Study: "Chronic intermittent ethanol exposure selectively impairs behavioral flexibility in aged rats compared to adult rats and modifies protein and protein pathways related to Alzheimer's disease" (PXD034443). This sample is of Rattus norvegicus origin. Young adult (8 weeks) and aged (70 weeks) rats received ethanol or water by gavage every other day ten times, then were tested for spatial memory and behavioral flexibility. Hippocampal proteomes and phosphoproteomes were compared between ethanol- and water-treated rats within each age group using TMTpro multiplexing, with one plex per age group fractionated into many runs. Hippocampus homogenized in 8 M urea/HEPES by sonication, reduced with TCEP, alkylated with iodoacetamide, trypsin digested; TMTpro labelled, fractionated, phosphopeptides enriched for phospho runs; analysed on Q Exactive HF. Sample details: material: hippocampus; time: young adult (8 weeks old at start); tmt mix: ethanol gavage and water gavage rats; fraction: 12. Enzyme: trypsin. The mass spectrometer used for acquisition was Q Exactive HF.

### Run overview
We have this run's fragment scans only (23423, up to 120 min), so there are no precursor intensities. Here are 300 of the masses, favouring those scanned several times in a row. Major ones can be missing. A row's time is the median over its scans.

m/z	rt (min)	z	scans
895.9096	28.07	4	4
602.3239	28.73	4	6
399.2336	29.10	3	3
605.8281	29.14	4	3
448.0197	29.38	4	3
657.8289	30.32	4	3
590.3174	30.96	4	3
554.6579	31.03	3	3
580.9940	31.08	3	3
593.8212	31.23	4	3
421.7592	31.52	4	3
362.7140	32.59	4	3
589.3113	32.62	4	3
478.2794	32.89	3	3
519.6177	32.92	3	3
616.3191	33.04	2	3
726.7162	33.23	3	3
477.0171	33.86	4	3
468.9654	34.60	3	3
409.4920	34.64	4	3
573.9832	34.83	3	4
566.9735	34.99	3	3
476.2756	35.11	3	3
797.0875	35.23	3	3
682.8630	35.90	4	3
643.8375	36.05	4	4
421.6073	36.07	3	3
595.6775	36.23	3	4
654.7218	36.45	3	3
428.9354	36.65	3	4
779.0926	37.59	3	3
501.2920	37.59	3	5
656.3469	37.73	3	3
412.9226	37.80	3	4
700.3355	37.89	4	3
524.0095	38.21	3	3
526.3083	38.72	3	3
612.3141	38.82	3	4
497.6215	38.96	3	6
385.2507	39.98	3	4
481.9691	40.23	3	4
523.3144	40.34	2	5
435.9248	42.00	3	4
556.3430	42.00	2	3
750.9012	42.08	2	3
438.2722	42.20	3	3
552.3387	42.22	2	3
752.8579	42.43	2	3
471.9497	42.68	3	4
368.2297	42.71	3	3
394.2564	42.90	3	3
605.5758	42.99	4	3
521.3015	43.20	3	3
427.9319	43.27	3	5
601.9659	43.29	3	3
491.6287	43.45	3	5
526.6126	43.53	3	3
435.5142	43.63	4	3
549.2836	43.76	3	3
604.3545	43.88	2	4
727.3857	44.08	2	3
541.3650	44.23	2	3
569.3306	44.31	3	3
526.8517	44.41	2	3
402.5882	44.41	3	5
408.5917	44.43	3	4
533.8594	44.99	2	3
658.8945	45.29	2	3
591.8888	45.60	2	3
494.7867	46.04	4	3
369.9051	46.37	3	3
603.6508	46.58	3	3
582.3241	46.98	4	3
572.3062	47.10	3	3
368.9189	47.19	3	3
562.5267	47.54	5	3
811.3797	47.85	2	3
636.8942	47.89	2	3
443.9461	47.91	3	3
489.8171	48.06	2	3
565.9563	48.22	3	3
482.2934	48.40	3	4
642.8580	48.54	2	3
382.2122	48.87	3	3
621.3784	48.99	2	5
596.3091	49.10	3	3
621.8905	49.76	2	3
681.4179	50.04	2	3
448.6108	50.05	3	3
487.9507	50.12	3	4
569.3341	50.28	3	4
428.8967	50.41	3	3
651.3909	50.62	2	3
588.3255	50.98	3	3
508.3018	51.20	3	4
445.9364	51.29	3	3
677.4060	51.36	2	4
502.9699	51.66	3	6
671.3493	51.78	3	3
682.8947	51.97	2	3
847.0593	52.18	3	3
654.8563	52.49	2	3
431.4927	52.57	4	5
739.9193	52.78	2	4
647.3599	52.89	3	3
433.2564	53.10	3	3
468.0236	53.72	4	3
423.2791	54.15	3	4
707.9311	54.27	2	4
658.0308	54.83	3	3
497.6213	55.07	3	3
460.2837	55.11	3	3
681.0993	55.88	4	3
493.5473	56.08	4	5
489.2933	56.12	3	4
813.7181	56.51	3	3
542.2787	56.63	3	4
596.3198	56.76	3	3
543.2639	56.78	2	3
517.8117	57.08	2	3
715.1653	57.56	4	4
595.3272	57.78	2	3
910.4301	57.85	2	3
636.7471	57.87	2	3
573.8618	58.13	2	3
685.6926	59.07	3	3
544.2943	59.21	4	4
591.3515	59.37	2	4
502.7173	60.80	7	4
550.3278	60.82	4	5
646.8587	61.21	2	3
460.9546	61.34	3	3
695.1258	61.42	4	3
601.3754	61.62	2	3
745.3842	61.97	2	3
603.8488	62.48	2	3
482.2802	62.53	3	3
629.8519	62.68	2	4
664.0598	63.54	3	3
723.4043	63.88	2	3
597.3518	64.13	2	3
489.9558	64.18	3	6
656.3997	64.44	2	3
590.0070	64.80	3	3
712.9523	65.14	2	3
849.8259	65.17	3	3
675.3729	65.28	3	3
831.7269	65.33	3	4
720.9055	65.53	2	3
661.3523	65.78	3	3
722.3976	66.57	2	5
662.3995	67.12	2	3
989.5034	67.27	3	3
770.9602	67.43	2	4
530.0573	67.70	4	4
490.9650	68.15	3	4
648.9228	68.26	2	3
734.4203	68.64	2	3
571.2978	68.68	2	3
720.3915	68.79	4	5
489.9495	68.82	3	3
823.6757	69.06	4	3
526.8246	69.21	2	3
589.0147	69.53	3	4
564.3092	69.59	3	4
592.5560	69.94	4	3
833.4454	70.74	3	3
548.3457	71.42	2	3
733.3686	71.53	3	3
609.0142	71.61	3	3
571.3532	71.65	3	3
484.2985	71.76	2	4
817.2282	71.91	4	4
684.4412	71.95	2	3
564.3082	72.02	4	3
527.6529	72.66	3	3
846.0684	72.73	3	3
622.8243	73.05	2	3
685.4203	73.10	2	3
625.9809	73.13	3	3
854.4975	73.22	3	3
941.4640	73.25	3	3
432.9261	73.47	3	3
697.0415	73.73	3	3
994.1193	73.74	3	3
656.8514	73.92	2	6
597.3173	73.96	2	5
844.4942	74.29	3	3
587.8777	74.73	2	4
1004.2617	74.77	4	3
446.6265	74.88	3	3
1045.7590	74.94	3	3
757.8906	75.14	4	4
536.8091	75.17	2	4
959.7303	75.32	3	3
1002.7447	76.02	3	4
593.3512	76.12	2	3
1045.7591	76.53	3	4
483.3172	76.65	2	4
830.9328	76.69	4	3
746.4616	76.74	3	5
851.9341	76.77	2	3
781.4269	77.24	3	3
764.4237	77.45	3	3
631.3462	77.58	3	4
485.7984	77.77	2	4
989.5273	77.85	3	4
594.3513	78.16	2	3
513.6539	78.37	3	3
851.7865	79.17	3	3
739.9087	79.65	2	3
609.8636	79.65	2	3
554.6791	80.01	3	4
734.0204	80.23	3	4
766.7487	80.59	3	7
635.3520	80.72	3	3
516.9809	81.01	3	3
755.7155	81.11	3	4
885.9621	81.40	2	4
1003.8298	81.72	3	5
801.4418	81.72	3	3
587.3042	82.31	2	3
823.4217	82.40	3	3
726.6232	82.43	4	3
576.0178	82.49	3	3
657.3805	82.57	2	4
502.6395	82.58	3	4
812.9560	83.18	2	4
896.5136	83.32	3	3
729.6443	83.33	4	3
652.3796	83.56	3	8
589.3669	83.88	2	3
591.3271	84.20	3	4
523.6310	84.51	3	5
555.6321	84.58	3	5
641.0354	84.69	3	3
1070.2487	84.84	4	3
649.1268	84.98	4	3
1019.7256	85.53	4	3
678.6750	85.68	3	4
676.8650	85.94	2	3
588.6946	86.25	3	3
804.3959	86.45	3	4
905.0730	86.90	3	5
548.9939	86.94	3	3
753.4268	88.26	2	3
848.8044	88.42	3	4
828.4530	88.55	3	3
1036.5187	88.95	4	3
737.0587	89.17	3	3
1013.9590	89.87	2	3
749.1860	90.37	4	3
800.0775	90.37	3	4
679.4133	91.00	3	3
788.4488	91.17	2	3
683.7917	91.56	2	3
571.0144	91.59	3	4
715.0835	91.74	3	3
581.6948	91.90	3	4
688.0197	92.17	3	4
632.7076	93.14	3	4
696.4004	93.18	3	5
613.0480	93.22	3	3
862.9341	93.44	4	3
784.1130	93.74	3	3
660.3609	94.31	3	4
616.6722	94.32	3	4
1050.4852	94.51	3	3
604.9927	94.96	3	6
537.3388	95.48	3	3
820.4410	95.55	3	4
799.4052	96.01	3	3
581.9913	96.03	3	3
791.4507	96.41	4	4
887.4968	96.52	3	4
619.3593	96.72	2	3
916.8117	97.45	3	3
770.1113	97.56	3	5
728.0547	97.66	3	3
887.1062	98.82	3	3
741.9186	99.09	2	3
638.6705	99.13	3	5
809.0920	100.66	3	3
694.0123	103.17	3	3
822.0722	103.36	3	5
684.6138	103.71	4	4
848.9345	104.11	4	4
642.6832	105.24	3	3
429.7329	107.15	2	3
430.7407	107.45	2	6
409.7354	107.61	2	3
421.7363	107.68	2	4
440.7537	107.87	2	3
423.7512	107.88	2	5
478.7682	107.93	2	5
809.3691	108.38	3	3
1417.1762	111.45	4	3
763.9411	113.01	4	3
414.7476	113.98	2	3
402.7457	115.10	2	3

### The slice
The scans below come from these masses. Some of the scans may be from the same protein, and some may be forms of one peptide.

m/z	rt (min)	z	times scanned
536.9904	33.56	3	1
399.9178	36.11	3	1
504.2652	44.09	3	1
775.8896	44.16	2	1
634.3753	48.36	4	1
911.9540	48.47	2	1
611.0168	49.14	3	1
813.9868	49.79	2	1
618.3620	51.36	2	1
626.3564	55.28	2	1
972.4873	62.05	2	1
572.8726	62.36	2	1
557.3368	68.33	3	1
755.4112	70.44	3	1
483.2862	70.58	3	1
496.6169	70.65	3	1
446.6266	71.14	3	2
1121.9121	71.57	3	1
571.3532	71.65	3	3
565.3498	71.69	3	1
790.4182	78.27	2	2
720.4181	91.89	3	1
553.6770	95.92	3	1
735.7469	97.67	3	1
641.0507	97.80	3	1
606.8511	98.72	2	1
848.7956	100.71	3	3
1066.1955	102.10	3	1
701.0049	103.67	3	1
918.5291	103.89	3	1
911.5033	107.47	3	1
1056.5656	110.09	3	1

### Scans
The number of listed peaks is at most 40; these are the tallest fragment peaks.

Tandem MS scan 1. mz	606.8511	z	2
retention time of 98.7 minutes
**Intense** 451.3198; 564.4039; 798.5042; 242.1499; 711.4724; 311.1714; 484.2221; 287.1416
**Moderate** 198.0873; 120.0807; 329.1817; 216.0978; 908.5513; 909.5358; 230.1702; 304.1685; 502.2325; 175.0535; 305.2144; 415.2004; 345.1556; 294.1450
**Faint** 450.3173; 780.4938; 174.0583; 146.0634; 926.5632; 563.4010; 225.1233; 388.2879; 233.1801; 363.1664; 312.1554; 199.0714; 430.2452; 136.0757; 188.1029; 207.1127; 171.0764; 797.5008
Peptide: [Acetyl]-MLQSFIK[TMTpro]
P(correct): 0.99
Assignments: 120.0807: imm(F), 146.0634: a1+, 174.0583: b1+, 188.1029: int. QS-CO, 198.0873: int. QS-H2O, 216.0978: int. QS, 242.1499: int. LQ, 287.1416: b2+, 305.2144: tag ion, 311.1714: int. LQS-H2O, 329.1817: int. LQS, 345.1556: int. QSF-H2O, 363.1664: int. QSF, 415.2004: b3+, 451.3198: y1+, 484.2221: b4-H2O+, 502.2325: b4+, 564.4039: y2+, 711.4724: y3+, 780.4938: y4-H2O+, 798.5042: y4+, 908.5513: y5-H2O+, 909.5358: y5-NH3+, 926.5632: y5+

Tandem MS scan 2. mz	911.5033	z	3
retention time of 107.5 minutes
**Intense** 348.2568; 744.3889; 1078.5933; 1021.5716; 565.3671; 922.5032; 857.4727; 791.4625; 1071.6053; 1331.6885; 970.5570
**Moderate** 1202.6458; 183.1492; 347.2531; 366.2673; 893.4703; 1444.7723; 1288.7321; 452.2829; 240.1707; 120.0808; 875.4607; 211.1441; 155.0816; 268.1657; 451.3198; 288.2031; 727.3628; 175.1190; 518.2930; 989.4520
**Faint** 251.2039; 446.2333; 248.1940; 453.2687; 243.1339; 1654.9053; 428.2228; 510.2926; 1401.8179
Peptide: [TMTpro]-FIPEMVGPILEMTLIPETELR
P(correct): 0.99
Assignments: 120.0808: imm(F), 155.0816: int. GP, 175.1190: y1+, 183.1492: int. IP-CO, 211.1441: int. IP, 243.1339: int. LE, 268.1657: int. GPI, 288.2031: y2+, 452.2829: b1+, 453.2687: int. PILE, 518.2930: y4+, 565.3671: b2+, 727.3628: y6-NH3+, 744.3889: y6+, 791.4625: b4+, 857.4727: y7+, 922.5032: b5+, 970.5570: y8+, 1021.5716: b6+, 1071.6053: y9+, 1078.5933: b7+, 1202.6458: y10+, 1288.7321: b9+, 1331.6885: y11+, 1401.8179: b10+, 1444.7723: y12+, 1654.9053: y14+

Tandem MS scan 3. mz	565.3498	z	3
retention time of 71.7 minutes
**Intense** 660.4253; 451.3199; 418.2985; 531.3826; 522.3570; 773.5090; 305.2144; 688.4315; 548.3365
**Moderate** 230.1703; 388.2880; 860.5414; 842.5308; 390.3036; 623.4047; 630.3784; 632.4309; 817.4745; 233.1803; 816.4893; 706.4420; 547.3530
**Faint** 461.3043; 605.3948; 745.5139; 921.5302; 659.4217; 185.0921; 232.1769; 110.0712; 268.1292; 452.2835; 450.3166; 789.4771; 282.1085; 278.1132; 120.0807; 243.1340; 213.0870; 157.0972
Peptide: [TMTpro]-IIELSQT[Dehydrated]TAK[TMTpro]
P(correct): 0.75
Close rivals: [TMTpro]-IIELSQTT[Dehydrated]AK[TMTpro] [0.15]
The peaks do not settle the modification site.
Assignments for the leading candidate: 157.0972: int. T[Dehydrated]T-CO, 185.0921: int. T[Dehydrated]T, 243.1340: int. IE, 305.2144: tag ion, 390.3036: a1+, 418.2985: b1+, 451.3199: y1+, 522.3570: y2+, 531.3826: b2+, 605.3948: y3-H2O+, 623.4047: y3+, 632.4309: a3+, 660.4253: b3+, 688.4315: y4-H2O+, 706.4420: y4+, 745.5139: a4+, 773.5090: b4+, 816.4893: y5-H2O+, 817.4745: y5-NH3+, 842.5308: b5-H2O+, 860.5414: b5+, 921.5302: y6+

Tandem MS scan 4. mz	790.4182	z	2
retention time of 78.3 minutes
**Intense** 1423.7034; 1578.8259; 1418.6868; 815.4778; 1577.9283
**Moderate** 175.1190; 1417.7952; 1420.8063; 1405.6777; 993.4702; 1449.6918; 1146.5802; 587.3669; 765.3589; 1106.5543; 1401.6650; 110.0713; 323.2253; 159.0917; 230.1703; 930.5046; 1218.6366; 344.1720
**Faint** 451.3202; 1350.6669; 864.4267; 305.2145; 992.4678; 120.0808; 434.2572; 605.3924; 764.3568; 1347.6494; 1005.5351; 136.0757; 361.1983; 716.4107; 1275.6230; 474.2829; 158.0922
Peptide: [TMTpro]-ESEDVELLWR
P(correct): 0.99
Assignments: 158.0922: y1-NH3+, 159.0917: imm(W), 175.1190: y1+, 305.2145: tag ion, 344.1720: y2-NH3+, 361.1983: y2+, 434.2572: b1+, 474.2829: y3+, 587.3669: y4+, 716.4107: y5+, 765.3589: b4+, 815.4778: y6+, 864.4267: b5+, 930.5046: y7+, 993.4702: b6+, 1106.5543: b7+, 1146.5802: y9+

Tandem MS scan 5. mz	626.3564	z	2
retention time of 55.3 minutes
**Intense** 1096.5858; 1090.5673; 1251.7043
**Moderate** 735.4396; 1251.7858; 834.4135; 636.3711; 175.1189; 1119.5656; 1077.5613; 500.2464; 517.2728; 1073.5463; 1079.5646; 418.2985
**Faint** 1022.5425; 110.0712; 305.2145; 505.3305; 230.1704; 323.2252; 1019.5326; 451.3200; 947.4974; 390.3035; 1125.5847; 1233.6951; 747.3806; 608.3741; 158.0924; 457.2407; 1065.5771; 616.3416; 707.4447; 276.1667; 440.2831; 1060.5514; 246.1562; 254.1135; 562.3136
Peptide: [TMTpro]-LSMVPSSAR
P(correct): 0.99
Assignments: 158.0924: y1-NH3+, 175.1189: y1+, 246.1562: y2+, 305.2145: tag ion, 390.3035: a1+, 418.2985: b1+, 500.2464: y5-NH3+, 505.3305: b2+, 517.2728: y5+, 608.3741: a3+, 616.3416: y6+, 636.3711: b3+, 707.4447: a4+, 735.4396: b4+, 747.3806: y7+, 834.4135: y8+, 1251.7043: parent+

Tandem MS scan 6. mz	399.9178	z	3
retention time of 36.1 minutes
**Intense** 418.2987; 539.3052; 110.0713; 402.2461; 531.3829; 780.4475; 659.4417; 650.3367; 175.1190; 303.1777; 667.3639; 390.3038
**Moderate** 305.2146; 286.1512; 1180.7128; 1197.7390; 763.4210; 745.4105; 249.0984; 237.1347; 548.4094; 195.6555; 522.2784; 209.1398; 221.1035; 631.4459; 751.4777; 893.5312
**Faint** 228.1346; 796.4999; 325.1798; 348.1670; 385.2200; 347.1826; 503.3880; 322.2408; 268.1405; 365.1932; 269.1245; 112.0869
Peptide: [TMTpro]-ILQHVQR
P(correct): 0.99
Assignments: 110.0713: imm(H), 112.0869: imm(R-NH3), 175.1190: y1+, 209.1398: int. HV-CO, 228.1346: int. VQ, 237.1347: int. HV, 286.1512: y2-NH3+, 303.1777: y2+, 305.2146: tag ion, 365.1932: int. QHV, 385.2200: y3-NH3+, 390.3038: a1+, 402.2461: y3+, 418.2987: b1+, 503.3880: a2+, 522.2784: y4-NH3+, 531.3829: b2+, 539.3052: y4+, 631.4459: a3+, 650.3367: y5-NH3+, 659.4417: b3+, 667.3639: y5+, 763.4210: y6-NH3+, 780.4475: y6+, 796.4999: b4+, 1197.7390: parent+

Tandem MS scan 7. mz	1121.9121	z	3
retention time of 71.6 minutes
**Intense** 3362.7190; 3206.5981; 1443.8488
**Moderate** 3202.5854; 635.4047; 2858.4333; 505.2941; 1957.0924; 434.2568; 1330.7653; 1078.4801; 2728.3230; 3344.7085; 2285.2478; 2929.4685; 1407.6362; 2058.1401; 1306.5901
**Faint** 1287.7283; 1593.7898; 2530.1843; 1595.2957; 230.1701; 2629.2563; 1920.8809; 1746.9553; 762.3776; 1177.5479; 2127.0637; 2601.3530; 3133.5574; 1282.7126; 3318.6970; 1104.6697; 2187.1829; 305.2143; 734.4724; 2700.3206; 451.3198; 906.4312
Peptide: [TMTpro]-EAPC[Carbamidomethyl]GSGDVETPLSTDIPERDVVPSK[TMTpro]
P(correct): 0.99
Assignments: 305.2143: tag ion, 434.2568: b1+, 451.3198: y1+, 505.2941: b2+, 635.4047: y3+, 734.4724: y4+, 762.3776: b4+, 906.4312: b6+, 1078.4801: b8+, 1104.6697: y7+, 1177.5479: b9+, 1306.5901: b10+, 1330.7653: y9+, 1407.6362: b11+, 1443.8488: y10+, 1746.9553: y13+, 1920.8809: b16+, 1957.0924: y15+, 2058.1401: y16+, 2187.1829: y17+

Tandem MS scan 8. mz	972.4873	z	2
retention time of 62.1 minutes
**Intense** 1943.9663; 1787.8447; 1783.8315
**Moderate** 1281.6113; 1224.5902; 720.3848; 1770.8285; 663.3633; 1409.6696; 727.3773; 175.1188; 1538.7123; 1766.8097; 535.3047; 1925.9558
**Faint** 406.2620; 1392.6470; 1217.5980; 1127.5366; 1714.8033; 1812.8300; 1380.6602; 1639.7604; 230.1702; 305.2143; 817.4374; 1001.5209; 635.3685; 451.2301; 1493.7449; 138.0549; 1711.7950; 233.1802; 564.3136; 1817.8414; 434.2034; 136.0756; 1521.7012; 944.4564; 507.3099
Peptide: [TMTpro]-TEQGPPSSEYIFER
P(correct): 0.99
Assignments: 136.0756: imm(Y), 175.1188: y1+, 305.2143: tag ion, 406.2620: b1+, 434.2034: y3-NH3+, 451.2301: y3+, 507.3099: a2+, 535.3047: b2+, 564.3136: y4+, 635.3685: a3+, 663.3633: b3+, 720.3848: b4+, 727.3773: y5+, 817.4374: b5+, 1001.5209: b7+, 1127.5366: y9+, 1217.5980: b9+, 1224.5902: y10+, 1281.6113: y11+, 1380.6602: b10+, 1392.6470: y12-NH3+, 1409.6696: y12+, 1493.7449: b11+, 1538.7123: y13+, 1943.9663: parent+

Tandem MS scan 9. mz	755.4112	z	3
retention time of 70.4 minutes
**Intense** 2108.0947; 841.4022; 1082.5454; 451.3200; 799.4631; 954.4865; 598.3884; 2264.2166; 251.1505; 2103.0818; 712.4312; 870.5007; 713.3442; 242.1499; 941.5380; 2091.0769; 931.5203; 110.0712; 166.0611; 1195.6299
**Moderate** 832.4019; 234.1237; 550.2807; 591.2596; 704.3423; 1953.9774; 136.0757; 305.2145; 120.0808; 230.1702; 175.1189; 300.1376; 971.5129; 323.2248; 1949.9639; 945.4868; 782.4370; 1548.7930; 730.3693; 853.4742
Peptide: IHPMAYQLQLQAASNFK[TMTpro]
P(correct): 0.99
Assignments: 110.0712: imm(H), 120.0808: imm(F), 136.0757: imm(Y), 242.1499: int. QL, 251.1505: b2+, 300.1376: int. PMA, 305.2145: tag ion, 451.3200: y1+, 550.2807: b5+, 591.2596: int. PMAYQ, 598.3884: y2+, 704.3423: int. PMAYQL, 712.4312: y3+, 713.3442: b6+, 782.4370: y4-NH3+, 799.4631: y4+, 841.4022: b7+, 853.4742: y5-NH3+, 870.5007: y5+, 941.5380: y6+, 954.4865: b8+, 1082.5454: b9+, 1195.6299: b10+, 2264.2166: parent+

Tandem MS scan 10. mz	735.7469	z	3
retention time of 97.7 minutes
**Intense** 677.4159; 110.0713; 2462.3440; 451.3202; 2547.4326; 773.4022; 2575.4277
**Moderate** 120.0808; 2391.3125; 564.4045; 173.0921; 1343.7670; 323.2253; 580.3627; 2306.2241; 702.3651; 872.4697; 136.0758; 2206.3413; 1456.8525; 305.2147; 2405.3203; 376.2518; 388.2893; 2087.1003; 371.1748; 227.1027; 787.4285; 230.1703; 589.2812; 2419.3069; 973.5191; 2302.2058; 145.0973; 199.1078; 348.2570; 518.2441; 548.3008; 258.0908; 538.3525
Peptide: TAVPC[Carbamidomethyl]LFALAVQASVPEK[TMTpro]
P(correct): 0.90
Assignments: 120.0808: imm(F), 145.0973: a2+, 173.0921: b2+, 305.2147: tag ion, 371.1748: int. PC[Carbamidomethyl]L, 451.3202: y1+, 518.2441: int. PC[Carbamidomethyl]LF, 580.3627: y2+, 589.2812: int. PC[Carbamidomethyl]LFA, 677.4159: y3+, 702.3651: int. PC[Carbamidomethyl]LFAL, 973.5191: b9+

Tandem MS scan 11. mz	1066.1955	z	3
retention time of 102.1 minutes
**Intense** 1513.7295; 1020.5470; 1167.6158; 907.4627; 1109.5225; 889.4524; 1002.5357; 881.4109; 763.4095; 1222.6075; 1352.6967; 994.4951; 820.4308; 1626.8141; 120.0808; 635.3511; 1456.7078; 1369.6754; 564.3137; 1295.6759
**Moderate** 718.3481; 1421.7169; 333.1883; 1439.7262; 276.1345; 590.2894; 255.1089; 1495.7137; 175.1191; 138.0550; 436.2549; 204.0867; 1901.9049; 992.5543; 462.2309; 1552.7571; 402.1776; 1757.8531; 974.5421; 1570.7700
Peptide: [TMTpro]-MQAQGSLFQGSMIGSFIDIYQQEGTR
P(correct): 0.99
Assignments: 120.0808: imm(F), 175.1191: y1+, 276.1345: int. FQ, 333.1883: y3+, 436.2549: b1+, 462.2309: y4+, 564.3137: b2+, 590.2894: y5+, 635.3511: b3+, 718.3481: y6+, 763.4095: b4+, 820.4308: b5+, 881.4109: y7+, 889.4524: b6-H2O+, 907.4627: b6+, 992.5543: a7+, 994.4951: y8+, 1002.5357: b7-H2O+, 1020.5470: b7+, 1109.5225: y9+, 1167.6158: b8+, 1222.6075: y10+, 1295.6759: b9+, 1352.6967: b10+, 1369.6754: y11+, 1421.7169: b11-H2O+, 1439.7262: b11+, 1456.7078: y12+, 1495.7137: y13-H2O+, 1513.7295: y13+, 1552.7571: b12-H2O+, 1570.7700: b12+, 1626.8141: y14+, 1757.8531: y15+, 1901.9049: y17+

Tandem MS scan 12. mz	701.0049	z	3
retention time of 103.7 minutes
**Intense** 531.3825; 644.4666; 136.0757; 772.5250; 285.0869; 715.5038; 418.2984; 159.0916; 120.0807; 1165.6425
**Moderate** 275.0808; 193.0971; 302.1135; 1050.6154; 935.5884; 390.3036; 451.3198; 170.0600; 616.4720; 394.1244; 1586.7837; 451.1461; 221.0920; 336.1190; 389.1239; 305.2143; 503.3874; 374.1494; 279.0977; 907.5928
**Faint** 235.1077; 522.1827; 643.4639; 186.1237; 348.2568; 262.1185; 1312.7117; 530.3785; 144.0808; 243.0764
Peptide: unknown

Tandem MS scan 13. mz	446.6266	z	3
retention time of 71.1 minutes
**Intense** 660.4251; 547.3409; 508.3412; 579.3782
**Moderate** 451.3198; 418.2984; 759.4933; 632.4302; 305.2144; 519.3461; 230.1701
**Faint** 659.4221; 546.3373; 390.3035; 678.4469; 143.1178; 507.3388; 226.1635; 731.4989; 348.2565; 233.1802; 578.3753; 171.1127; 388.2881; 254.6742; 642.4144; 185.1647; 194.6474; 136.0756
Peptide: [TMTpro]-LELVAGK[TMTpro]
P(correct): 0.99
Assignments: 143.1178: int. VA-CO, 171.1127: int. VA, 226.1635: y1++, 254.6742: y2++, 305.2144: tag ion, 390.3035: a1+, 418.2984: b1+, 451.3198: y1+, 508.3412: y2+, 519.3461: a2+, 547.3409: b2+, 579.3782: y3+, 632.4302: a3+, 642.4144: b3-H2O+, 660.4251: b3+, 678.4469: y4+, 731.4989: a4+, 759.4933: b4+

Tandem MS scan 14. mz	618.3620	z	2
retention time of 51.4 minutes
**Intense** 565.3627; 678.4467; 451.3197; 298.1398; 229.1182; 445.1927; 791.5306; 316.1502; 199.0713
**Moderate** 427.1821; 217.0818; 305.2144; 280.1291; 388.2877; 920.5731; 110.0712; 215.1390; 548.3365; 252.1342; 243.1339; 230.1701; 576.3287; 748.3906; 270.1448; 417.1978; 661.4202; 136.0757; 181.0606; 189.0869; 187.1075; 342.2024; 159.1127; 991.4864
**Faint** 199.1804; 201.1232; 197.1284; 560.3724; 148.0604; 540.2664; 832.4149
Peptide: ESVEIINK[TMTpro]
P(correct): 0.99
Assignments: 159.1127: int. SV-CO, 187.1075: int. SV, 189.0869: a2+, 199.0713: b2-H2O+, 201.1232: int. VE-CO, 215.1390: int. EI-CO, 217.0818: b2+, 229.1182: int. VE, 243.1339: int. EI, 298.1398: b3-H2O+, 305.2144: tag ion, 316.1502: b3+, 342.2024: int. VEI, 417.1978: a4+, 427.1821: b4-H2O+, 445.1927: b4+, 451.3197: y1+, 540.2664: b5-H2O+, 548.3365: y2-NH3+, 565.3627: y2+, 661.4202: y3-NH3+, 678.4467: y3+, 791.5306: y4+, 920.5731: y5+

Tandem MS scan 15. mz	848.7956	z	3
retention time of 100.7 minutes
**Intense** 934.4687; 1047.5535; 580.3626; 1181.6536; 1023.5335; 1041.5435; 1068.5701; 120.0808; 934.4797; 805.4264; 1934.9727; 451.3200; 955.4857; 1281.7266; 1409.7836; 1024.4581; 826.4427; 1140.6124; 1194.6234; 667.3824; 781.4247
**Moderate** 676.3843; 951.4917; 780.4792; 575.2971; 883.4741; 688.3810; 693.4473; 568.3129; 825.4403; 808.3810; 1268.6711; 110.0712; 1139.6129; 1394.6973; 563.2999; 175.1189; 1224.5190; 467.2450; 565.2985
Peptide: unidentified

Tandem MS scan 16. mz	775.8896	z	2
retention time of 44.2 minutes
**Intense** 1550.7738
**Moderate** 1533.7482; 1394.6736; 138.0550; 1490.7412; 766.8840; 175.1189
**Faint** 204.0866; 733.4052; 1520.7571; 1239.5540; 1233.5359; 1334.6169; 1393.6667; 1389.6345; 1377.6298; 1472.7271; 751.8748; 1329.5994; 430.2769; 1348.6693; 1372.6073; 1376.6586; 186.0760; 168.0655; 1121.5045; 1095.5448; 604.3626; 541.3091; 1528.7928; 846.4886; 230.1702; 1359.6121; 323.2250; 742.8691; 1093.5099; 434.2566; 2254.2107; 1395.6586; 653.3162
Peptide: [TMTpro]-ESASYQEALAR + a sodium ion in place of a proton (+21.982 Da) (site open)
P(correct): 0.40
Close rivals: something else [0.60]
Assignments: 175.1189: y1+, 430.2769: y4+, 541.3091: y5-H2O+, 766.8840: parent-H2O++, 1093.5099: a7+, 1095.5448: y10+, 1121.5045: b7+, 1348.6693: a10+, 1376.6586: b10+, 1550.7738: parent+

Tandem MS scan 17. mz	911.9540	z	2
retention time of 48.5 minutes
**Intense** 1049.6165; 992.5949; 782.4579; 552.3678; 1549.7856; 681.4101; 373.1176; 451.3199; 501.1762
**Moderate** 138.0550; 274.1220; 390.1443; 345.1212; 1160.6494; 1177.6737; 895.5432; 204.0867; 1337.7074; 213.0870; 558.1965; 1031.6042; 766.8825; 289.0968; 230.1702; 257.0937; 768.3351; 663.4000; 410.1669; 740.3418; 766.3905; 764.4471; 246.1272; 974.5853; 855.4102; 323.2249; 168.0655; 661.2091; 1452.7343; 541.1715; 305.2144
Peptide: IC[Carbamidomethyl]PDC[Carbamidomethyl]QGPLTETK[TMTpro]
P(correct): 0.99
Assignments: 213.0870: int. PD, 246.1272: a2+, 274.1220: b2+, 289.0968: int. C[Carbamidomethyl]Q, 305.2144: tag ion, 373.1176: int. C[Carbamidomethyl]PD, 451.3199: y1+, 501.1762: int. PDC[Carbamidomethyl]Q, 552.3678: y2+, 558.1965: int. PDC[Carbamidomethyl]QG, 663.4000: y3-H2O+, 681.4101: y3+, 764.4471: y4-H2O+, 766.3905: y11-H2O++, 766.8825: y11-NH3++, 782.4579: y4+, 855.4102: y12++, 895.5432: y5+, 974.5853: y6-H2O+, 992.5949: y6+, 1031.6042: y7-H2O+, 1049.6165: y7+, 1160.6494: y8-NH3+, 1177.6737: y8+, 1337.7074: y9+, 1452.7343: y10+, 1549.7856: y11+

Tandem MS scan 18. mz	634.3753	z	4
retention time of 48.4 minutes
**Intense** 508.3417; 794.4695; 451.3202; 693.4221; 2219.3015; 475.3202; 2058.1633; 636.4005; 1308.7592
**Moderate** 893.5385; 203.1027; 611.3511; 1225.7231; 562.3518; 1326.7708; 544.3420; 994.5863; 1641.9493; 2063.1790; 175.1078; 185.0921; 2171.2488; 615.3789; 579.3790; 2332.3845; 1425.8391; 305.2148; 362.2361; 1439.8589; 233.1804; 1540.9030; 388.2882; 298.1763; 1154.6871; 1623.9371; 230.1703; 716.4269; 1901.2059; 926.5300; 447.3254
Peptide: [TMTpro]-TTICGK[TMTpro]GLSATVTGGQK[TMTpro]
P(correct): 0.90
Assignments: 305.2148: tag ion, 451.3202: y1+, 562.3518: y2-NH3+, 579.3790: y2+, 636.4005: y3+, 693.4221: y4+, 794.4695: y5+, 893.5385: y6+, 994.5863: y7+, 1540.9030: b10+, 1623.9371: b11-H2O+, 1641.9493: b11+

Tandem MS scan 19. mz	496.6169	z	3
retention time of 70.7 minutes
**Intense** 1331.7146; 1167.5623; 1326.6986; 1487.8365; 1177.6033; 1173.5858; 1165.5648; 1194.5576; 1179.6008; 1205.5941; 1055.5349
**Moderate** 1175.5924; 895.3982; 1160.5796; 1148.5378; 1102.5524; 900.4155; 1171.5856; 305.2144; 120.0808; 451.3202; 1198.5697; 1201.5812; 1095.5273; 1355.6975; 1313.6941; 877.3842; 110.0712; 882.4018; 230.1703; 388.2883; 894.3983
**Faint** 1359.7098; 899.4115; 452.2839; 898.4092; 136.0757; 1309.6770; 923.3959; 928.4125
Peptide: no peptide assigned

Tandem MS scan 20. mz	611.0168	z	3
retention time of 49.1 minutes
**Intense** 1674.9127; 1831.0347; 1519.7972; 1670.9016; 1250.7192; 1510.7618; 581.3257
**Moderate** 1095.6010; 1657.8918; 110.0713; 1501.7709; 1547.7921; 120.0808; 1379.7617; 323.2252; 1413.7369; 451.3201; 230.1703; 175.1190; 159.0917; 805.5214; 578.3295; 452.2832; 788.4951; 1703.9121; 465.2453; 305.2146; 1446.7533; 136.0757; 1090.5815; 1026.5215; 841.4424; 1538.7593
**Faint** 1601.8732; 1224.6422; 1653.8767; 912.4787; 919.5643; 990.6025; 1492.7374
Peptide: [TMTpro]-FEPYANPTK[TMTpro]R
P(correct): 0.99
Assignments: 120.0808: imm(F), 136.0757: imm(Y), 175.1190: y1+, 305.2146: tag ion, 452.2832: b1+, 581.3257: b2+, 788.4951: y4-NH3+, 805.5214: y4+, 841.4424: b4+, 912.4787: b5+, 919.5643: y5+, 990.6025: y6+, 1026.5215: b6+, 1250.7192: y8+, 1379.7617: y9+, 1831.0347: parent+

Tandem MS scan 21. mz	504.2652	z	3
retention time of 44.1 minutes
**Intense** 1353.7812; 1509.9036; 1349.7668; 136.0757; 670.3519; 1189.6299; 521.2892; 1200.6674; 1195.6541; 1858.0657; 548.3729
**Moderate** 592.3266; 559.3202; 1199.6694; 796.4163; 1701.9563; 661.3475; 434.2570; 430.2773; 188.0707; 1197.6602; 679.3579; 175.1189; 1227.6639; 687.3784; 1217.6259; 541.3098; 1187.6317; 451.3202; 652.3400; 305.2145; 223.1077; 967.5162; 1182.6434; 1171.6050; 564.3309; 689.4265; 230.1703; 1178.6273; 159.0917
Peptide: none found

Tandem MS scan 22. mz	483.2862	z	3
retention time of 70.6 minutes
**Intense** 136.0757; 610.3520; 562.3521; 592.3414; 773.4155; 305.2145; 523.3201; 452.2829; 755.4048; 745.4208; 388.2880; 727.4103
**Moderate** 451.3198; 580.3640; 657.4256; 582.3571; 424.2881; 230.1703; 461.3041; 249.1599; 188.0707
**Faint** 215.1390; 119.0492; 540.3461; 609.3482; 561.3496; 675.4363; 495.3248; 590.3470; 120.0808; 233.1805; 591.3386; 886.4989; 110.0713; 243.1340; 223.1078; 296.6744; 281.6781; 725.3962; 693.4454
Peptide: [TMTpro]-FASYIE[Dehydrated]K[TMTpro]
P(correct): 0.90
Assignments: 120.0808: imm(F), 136.0757: imm(Y), 281.6781: y2++, 305.2145: tag ion, 424.2881: a1+, 451.3198: y1+, 452.2829: b1+, 495.3248: a2+, 523.3201: b2+, 562.3521: y2+, 582.3571: a3+, 592.3414: b3-H2O+, 610.3520: b3+, 657.4256: y3-H2O+, 675.4363: y3+, 745.4208: a4+, 755.4048: b4-H2O+, 773.4155: b4+, 886.4989: b5+

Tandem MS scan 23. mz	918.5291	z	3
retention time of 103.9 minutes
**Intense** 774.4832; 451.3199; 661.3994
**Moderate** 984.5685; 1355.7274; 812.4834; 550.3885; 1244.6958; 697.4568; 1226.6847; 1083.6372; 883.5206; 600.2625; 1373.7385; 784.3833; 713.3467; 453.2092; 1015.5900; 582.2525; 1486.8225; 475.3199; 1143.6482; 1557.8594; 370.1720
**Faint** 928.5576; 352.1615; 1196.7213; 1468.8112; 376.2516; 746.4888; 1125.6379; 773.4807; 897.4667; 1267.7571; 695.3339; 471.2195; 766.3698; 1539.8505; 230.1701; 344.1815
Peptide: [TMTpro]-AVWLPGSQTELAIVTADFVK[TMTpro]
P(correct): 0.99
Assignments: 344.1815: int. TEL, 370.1720: int. PGSQ, 376.2516: b1+, 451.3199: y1+, 471.2195: int. PGSQT, 475.3199: b2+, 550.3885: y2+, 600.2625: int. PGSQTE, 661.3994: b3+, 697.4568: y3+, 746.4888: a4+, 774.4832: b4+, 812.4834: y4+, 883.5206: y5+, 928.5576: b6+, 984.5685: y6+, 1015.5900: b7+, 1083.6372: y7+, 1125.6379: b8-H2O+, 1143.6482: b8+, 1196.7213: y8+, 1226.6847: b9-H2O+, 1244.6958: b9+, 1267.7571: y9+, 1355.7274: b10-H2O+, 1373.7385: b10+, 1468.8112: b11-H2O+, 1486.8225: b11+, 1539.8505: b12-H2O+, 1557.8594: b12+

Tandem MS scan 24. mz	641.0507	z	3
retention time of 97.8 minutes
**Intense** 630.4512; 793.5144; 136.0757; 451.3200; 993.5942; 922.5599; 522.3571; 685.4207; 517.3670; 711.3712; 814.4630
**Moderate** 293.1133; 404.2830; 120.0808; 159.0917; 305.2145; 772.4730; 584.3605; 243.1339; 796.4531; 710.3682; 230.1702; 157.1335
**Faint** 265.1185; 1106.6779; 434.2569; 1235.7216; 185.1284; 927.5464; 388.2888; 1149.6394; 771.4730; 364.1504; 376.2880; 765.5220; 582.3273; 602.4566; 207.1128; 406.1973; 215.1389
Peptide: [TMTpro]-VLLYEALEYAK[TMTpro] selected as M+1
P(correct): 0.99
Assignments: 136.0757: imm(Y), 157.1335: int. AL-CO, 185.1284: int. AL, 215.1389: int. LE-CO, 243.1339: int. LE, 265.1185: int. YE-CO, 293.1133: int. YE, 305.2145: tag ion, 364.1504: int. YEA, 376.2880: a1+, 404.2830: b1+, 406.1973: int. LYE, 451.3200: y1+, 517.3670: b2+, 522.3571: y2+, 602.4566: a3+, 630.4512: b3+, 685.4207: y3+, 765.5220: a4+, 793.5144: b4+, 796.4531: y4-H2O+, 814.4630: y4+, 922.5599: b5+, 927.5464: y5+, 993.5942: b6+, 1106.6779: b7+, 1235.7216: b8+

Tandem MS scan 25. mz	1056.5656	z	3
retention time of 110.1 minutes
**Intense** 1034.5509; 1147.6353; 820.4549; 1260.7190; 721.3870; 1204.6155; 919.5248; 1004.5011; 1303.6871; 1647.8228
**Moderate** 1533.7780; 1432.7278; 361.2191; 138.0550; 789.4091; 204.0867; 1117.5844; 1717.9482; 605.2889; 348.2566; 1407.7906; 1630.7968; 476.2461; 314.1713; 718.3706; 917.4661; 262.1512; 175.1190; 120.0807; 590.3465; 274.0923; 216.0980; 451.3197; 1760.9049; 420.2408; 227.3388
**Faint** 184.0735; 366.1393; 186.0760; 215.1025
Peptide: [TMTpro]-DLGMVVDLIFLNTEVSLSQALEDVSR
P(correct): 0.99
Assignments: 120.0807: imm(F), 175.1190: y1+, 215.1025: int. VD, 216.0980: int. NT, 262.1512: y2+, 314.1713: int. VVD, 361.2191: y3+, 420.2408: b1+, 476.2461: y4+, 590.3465: b3+, 605.2889: y5+, 718.3706: y6+, 721.3870: b4+, 789.4091: y7+, 820.4549: b5+, 917.4661: y8+, 919.5248: b6+, 1004.5011: y9+, 1034.5509: b7+, 1117.5844: y10+, 1147.6353: b8+, 1204.6155: y11+, 1260.7190: b9+, 1303.6871: y12+, 1407.7906: b10+, 1432.7278: y13+, 1533.7780: y14+, 1630.7968: y15-NH3+, 1647.8228: y15+, 1717.9482: b13-H2O+, 1760.9049: y16+

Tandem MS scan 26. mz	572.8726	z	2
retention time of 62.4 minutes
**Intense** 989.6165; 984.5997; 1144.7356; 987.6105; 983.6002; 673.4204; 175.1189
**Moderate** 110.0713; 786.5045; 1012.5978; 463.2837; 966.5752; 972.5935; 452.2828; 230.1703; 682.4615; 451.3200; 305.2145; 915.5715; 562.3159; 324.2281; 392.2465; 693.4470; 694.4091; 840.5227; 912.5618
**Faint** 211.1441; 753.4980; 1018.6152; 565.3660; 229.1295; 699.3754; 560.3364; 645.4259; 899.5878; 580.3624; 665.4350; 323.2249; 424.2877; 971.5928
Peptide: [TMTpro]-SAPLILAR
P(correct): 0.99
Assignments: 175.1189: y1+, 229.1295: y2-NH3+, 305.2145: tag ion, 392.2465: b1+, 463.2837: b2+, 560.3364: b3+, 645.4259: a4+, 665.4350: y6-NH3+, 673.4204: b4+, 682.4615: y6+, 753.4980: y7+, 786.5045: b5+, 899.5878: b6+, 1144.7356: parent+

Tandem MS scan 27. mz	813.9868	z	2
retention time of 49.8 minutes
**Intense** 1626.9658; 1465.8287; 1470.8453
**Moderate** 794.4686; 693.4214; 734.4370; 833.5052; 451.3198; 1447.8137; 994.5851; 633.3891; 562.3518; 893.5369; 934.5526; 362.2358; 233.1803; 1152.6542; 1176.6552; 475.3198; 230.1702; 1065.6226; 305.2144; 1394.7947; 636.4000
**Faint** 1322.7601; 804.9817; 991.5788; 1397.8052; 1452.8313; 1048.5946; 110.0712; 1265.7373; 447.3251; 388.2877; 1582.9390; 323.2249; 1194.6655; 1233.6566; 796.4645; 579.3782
Relative to scan 18, the neutral mass is about 907.51 Da lighter. Shared peaks include that scan's y1+, y2+, y3+, y4+, y5+, y6+ and y7+. Moved by the same mass: scan 18's b10+ to 633.3891 (b4+ here), b11+ to 734.4370 (b5+ here).
Peptide: [TMTpro]-GLSATVTGGQK[TMTpro]
P(correct): 0.99
Assignments: 305.2144: tag ion, 362.2358: b1+, 447.3251: a2+, 451.3198: y1+, 475.3198: b2+, 562.3518: b3+, 579.3782: y2+, 633.3891: b4+, 636.4000: y3+, 693.4214: y4+, 734.4370: b5+, 794.4686: y5+, 804.9817: parent-H2O++, 833.5052: b6+, 893.5369: y6+, 934.5526: b7+, 991.5788: b8+, 994.5851: y7+, 1048.5946: b9+, 1065.6226: y8+, 1152.6542: y9+, 1176.6552: b10+, 1265.7373: y10+, 1626.9658: parent+

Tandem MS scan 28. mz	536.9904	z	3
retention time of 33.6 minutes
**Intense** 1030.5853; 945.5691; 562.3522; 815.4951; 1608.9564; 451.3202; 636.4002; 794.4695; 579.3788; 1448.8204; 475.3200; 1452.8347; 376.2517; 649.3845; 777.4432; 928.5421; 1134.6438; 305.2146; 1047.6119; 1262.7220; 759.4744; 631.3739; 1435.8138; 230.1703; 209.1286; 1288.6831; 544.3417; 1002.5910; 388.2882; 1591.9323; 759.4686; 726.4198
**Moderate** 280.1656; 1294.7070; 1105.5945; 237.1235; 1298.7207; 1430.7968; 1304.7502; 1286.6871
Against scan 27, the neutral mass is about 18.01 Da lighter. Recurring here: that scan's b2+, y1+, y2+, y3+ and y5+. Moved by the same mass: scan 27's b3+ to 544.3417, b6+ to 815.4951, b9+ to 1030.5853, y9+ to 1134.6438.
Peptide: [TMTpro]-GLS[Dehydrated]ATVTGGQK[TMTpro]
P(correct): 0.50
Close rivals: [TMTpro]-GLSAT[Dehydrated]VTGGQK[TMTpro] [0.35]
The peaks do not settle the modification site.
Assignments for the leading candidate: 305.2146: tag ion, 451.3202: y1+, 475.3200: b2+, 544.3417: b3+, 562.3522: y2-NH3+, 579.3788: y2+, 636.4002: y3+, 777.4432: y5-NH3+, 794.4695: y5+, 815.4951: b6+, 1002.5910: a9+, 1030.5853: b9+, 1047.6119: y8-H2O+, 1134.6438: y9+, 1608.9564: parent+

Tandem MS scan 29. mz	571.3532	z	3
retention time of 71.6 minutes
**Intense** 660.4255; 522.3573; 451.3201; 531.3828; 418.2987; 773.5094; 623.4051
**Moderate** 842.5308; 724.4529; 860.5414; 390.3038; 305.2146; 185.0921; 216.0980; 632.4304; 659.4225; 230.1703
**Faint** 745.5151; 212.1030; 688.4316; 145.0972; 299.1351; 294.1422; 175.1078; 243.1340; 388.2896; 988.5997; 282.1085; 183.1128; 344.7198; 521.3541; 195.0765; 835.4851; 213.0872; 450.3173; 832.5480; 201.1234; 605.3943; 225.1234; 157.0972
Peptide: [TMTpro]-IIELSQTTAK[TMTpro]
P(correct): 0.99
Assignments: 183.1128: int. LS-H2O, 201.1234: int. LS, 216.0980: int. SQ, 225.1234: int. IE-H2O, 243.1340: int. IE, 305.2146: tag ion, 390.3038: a1+, 418.2987: b1+, 451.3201: y1+, 522.3573: y2+, 531.3828: b2+, 605.3943: y3-H2O+, 623.4051: y3+, 632.4304: a3+, 660.4255: b3+, 724.4529: y4+, 745.5151: a4+, 773.5094: b4+, 832.5480: a5+, 835.4851: y5-NH3+, 842.5308: b5-H2O+, 860.5414: b5+, 988.5997: b6+

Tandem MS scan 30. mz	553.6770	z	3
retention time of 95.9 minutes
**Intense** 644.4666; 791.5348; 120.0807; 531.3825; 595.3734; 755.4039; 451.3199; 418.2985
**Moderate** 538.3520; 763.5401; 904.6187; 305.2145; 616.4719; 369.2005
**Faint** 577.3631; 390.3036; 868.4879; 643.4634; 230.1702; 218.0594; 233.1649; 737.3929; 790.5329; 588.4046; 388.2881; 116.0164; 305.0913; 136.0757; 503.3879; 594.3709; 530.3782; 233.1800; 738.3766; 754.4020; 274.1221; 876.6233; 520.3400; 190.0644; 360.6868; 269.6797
Peptide: [TMTpro]-LLLFIC[Carbamidomethyl]GSK[TMTpro]
P(correct): 0.99
Assignments: 120.0807: imm(F), 190.0644: int. C[Carbamidomethyl]G-CO, 218.0594: int. C[Carbamidomethyl]G, 269.6797: y2++, 274.1221: int. IC[Carbamidomethyl], 305.0913: int. C[Carbamidomethyl]GS, 305.2145: tag ion, 369.2005: y4-H2O++, 390.3036: a1+, 418.2985: b1+, 451.3199: y1+, 503.3879: a2+, 520.3400: y2-H2O+, 531.3825: b2+, 538.3520: y2+, 577.3631: y3-H2O+, 595.3734: y3+, 616.4719: a3+, 644.4666: b3+, 737.3929: y4-H2O+, 738.3766: y4-NH3+, 755.4039: y4+, 763.5401: a4+, 791.5348: b4+, 868.4879: y5+, 876.6233: a5+, 904.6187: b5+

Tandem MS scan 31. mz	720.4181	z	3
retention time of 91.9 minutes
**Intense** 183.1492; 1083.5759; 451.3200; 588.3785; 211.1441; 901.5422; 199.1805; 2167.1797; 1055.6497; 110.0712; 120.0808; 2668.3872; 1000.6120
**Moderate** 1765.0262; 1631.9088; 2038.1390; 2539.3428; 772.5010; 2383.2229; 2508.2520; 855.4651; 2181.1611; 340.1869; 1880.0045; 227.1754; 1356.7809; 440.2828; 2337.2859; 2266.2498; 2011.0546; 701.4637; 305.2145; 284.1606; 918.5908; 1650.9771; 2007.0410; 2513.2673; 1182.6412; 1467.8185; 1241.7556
Peptide: LLTSLFQDLQVEALHK[TMTpro]
P(correct): 0.99
Assignments: 110.0712: imm(H), 120.0808: imm(F), 199.1805: a2+, 227.1754: b2+, 305.2145: tag ion, 451.3200: y1+, 588.3785: y2+, 701.4637: y3+, 772.5010: y4+, 901.5422: y5+, 1000.6120: y6+, 1241.7556: y8+, 1356.7809: y9+, 1467.8185: y10-NH3+, 1631.9088: y11+

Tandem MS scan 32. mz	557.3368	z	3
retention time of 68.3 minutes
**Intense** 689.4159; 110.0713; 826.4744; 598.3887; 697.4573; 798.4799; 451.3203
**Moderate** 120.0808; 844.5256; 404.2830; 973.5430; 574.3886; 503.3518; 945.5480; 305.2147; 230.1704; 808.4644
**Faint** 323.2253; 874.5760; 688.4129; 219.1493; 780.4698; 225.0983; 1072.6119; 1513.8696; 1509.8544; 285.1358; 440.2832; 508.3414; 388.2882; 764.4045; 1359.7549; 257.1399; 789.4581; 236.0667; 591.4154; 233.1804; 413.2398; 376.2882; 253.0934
Peptide: [TMTpro]-VVADHFVFK[TMTpro]
P(correct): 0.99
Assignments: 110.0713: imm(H), 120.0808: imm(F), 225.0983: int. DH-CO, 253.0934: int. DH, 257.1399: int. HF-CO, 285.1358: int. HF, 305.2147: tag ion, 376.2882: a1+, 404.2830: b1+, 451.3203: y1+, 503.3518: b2+, 574.3886: b3+, 598.3887: y2+, 689.4159: b4+, 697.4573: y3+, 798.4799: a5+, 808.4644: b5-H2O+, 826.4744: b5+, 844.5256: y4+, 945.5480: a6+, 973.5430: b6+, 1072.6119: b7+

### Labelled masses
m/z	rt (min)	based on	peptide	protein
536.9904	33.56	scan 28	[TMTpro]-GLS[Dehydrated]ATVTGGQK[TMTpro] (site uncertain)	Plp1
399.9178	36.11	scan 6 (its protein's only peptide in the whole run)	[TMTpro]-ILQHVQR	Renbp (rests on one peptide)
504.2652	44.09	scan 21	not assigned	-
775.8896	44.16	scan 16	[TMTpro]-ESASYQEALAR and a sodium ion in place of a proton (+21.982 Da), position not fixed by the fragments (only a guess)	Gfap, if the peptide is right
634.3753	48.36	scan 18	[TMTpro]-TTICGK[TMTpro]GLSATVTGGQK[TMTpro]	Plp1
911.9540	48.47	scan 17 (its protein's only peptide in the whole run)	IC[Carbamidomethyl]PDC[Carbamidomethyl]QGPLTETK[TMTpro]	Pars2 (rests on one peptide)
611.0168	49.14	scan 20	[TMTpro]-FEPYANPTK[TMTpro]R	Hnrnpm
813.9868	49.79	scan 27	[TMTpro]-GLSATVTGGQK[TMTpro]	Plp1
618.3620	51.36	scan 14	ESVEIINK[TMTpro]	Oat
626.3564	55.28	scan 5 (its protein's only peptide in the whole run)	[TMTpro]-LSMVPSSAR	FAD synthase (A6J6F7) (rests on one peptide)
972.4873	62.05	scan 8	[TMTpro]-TEQGPPSSEYIFER	Oat
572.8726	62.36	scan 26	[TMTpro]-SAPLILAR	Ubr4
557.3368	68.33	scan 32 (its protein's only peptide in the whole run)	[TMTpro]-VVADHFVFK[TMTpro]	Tmem68 (rests on one peptide)
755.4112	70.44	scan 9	IHPMAYQLQLQAASNFK[TMTpro]	Csnk2b
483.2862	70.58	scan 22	[TMTpro]-FASYIE[Dehydrated]K[TMTpro]	Gfap
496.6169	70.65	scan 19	not assigned	-
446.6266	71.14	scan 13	[TMTpro]-LELVAGK[TMTpro]	RCG33529, isoform CRA_c (A6HIL3)
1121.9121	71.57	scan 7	[TMTpro]-EAPC[Carbamidomethyl]GSGDVETPLSTDIPERDVVPSK[TMTpro]	Cracdl
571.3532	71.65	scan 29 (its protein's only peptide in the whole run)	[TMTpro]-IIELSQTTAK[TMTpro]	Ncam2 (rests on one peptide)
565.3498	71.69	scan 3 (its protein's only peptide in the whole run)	[TMTpro]-IIELSQT[Dehydrated]TAK[TMTpro] (site uncertain)	Ncam2 (rests on one peptide)
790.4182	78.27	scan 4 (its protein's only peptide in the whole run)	[TMTpro]-ESEDVELLWR	Rmdn1 (rests on one peptide)
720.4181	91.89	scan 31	LLTSLFQDLQVEALHK[TMTpro]	Ubr4
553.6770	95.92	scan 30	[TMTpro]-LLLFIC[Carbamidomethyl]GSK[TMTpro]	Ubr4
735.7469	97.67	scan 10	TAVPC[Carbamidomethyl]LFALAVQASVPEK[TMTpro]	Mms19
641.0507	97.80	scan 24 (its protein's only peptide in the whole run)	[TMTpro]-VLLYEALEYAK[TMTpro] selected as M+1	Rmdn1 (rests on one peptide)
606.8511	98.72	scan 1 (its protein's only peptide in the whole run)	[Acetyl]-MLQSFIK[TMTpro]	Atp5mpl (rests on one peptide)
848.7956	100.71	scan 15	not assigned	-
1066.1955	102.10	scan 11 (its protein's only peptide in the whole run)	[TMTpro]-MQAQGSLFQGSMIGSFIDIYQQEGTR	Slc25a14 (rests on one peptide)
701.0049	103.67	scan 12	not assigned	-
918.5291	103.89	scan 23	[TMTpro]-AVWLPGSQTELAIVTADFVK[TMTpro]	Ubr4
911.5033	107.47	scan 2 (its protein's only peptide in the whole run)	[TMTpro]-FIPEMVGPILEMTLIPETELR	Dock1 (rests on one peptide)
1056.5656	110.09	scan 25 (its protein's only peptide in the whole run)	[TMTpro]-DLGMVVDLIFLNTEVSLSQALEDVSR	Ncoa5 (rests on one peptide)

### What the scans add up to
- Scans 4 and 24: 2 peptides of Regulator of microtubule dynamics protein 1 (Rmdn1, Q4G069). These scans cover residues 111-120 and 141-151 of its 310 residues.
- Scans 8 and 14: 2 peptides of Ornithine aminotransferase, mitochondrial (Oat, P04182). These scans cover residues 33-46 and 427-434 of its 439 residues.
- Scans 18, 27 and 28: 2 peptides of Myelin proteolipid protein (Plp1, P60203). These scans cover residues 106-122 of its 277 residues.
- Scans 23, 26, 30 and 31: 4 peptides of E3 ubiquitin-protein ligase UBR4 (Ubr4, Q2TL32). These scans cover residues 483-498, 850-857, 2005-2024 and 3225-3233 of its 5194 residues.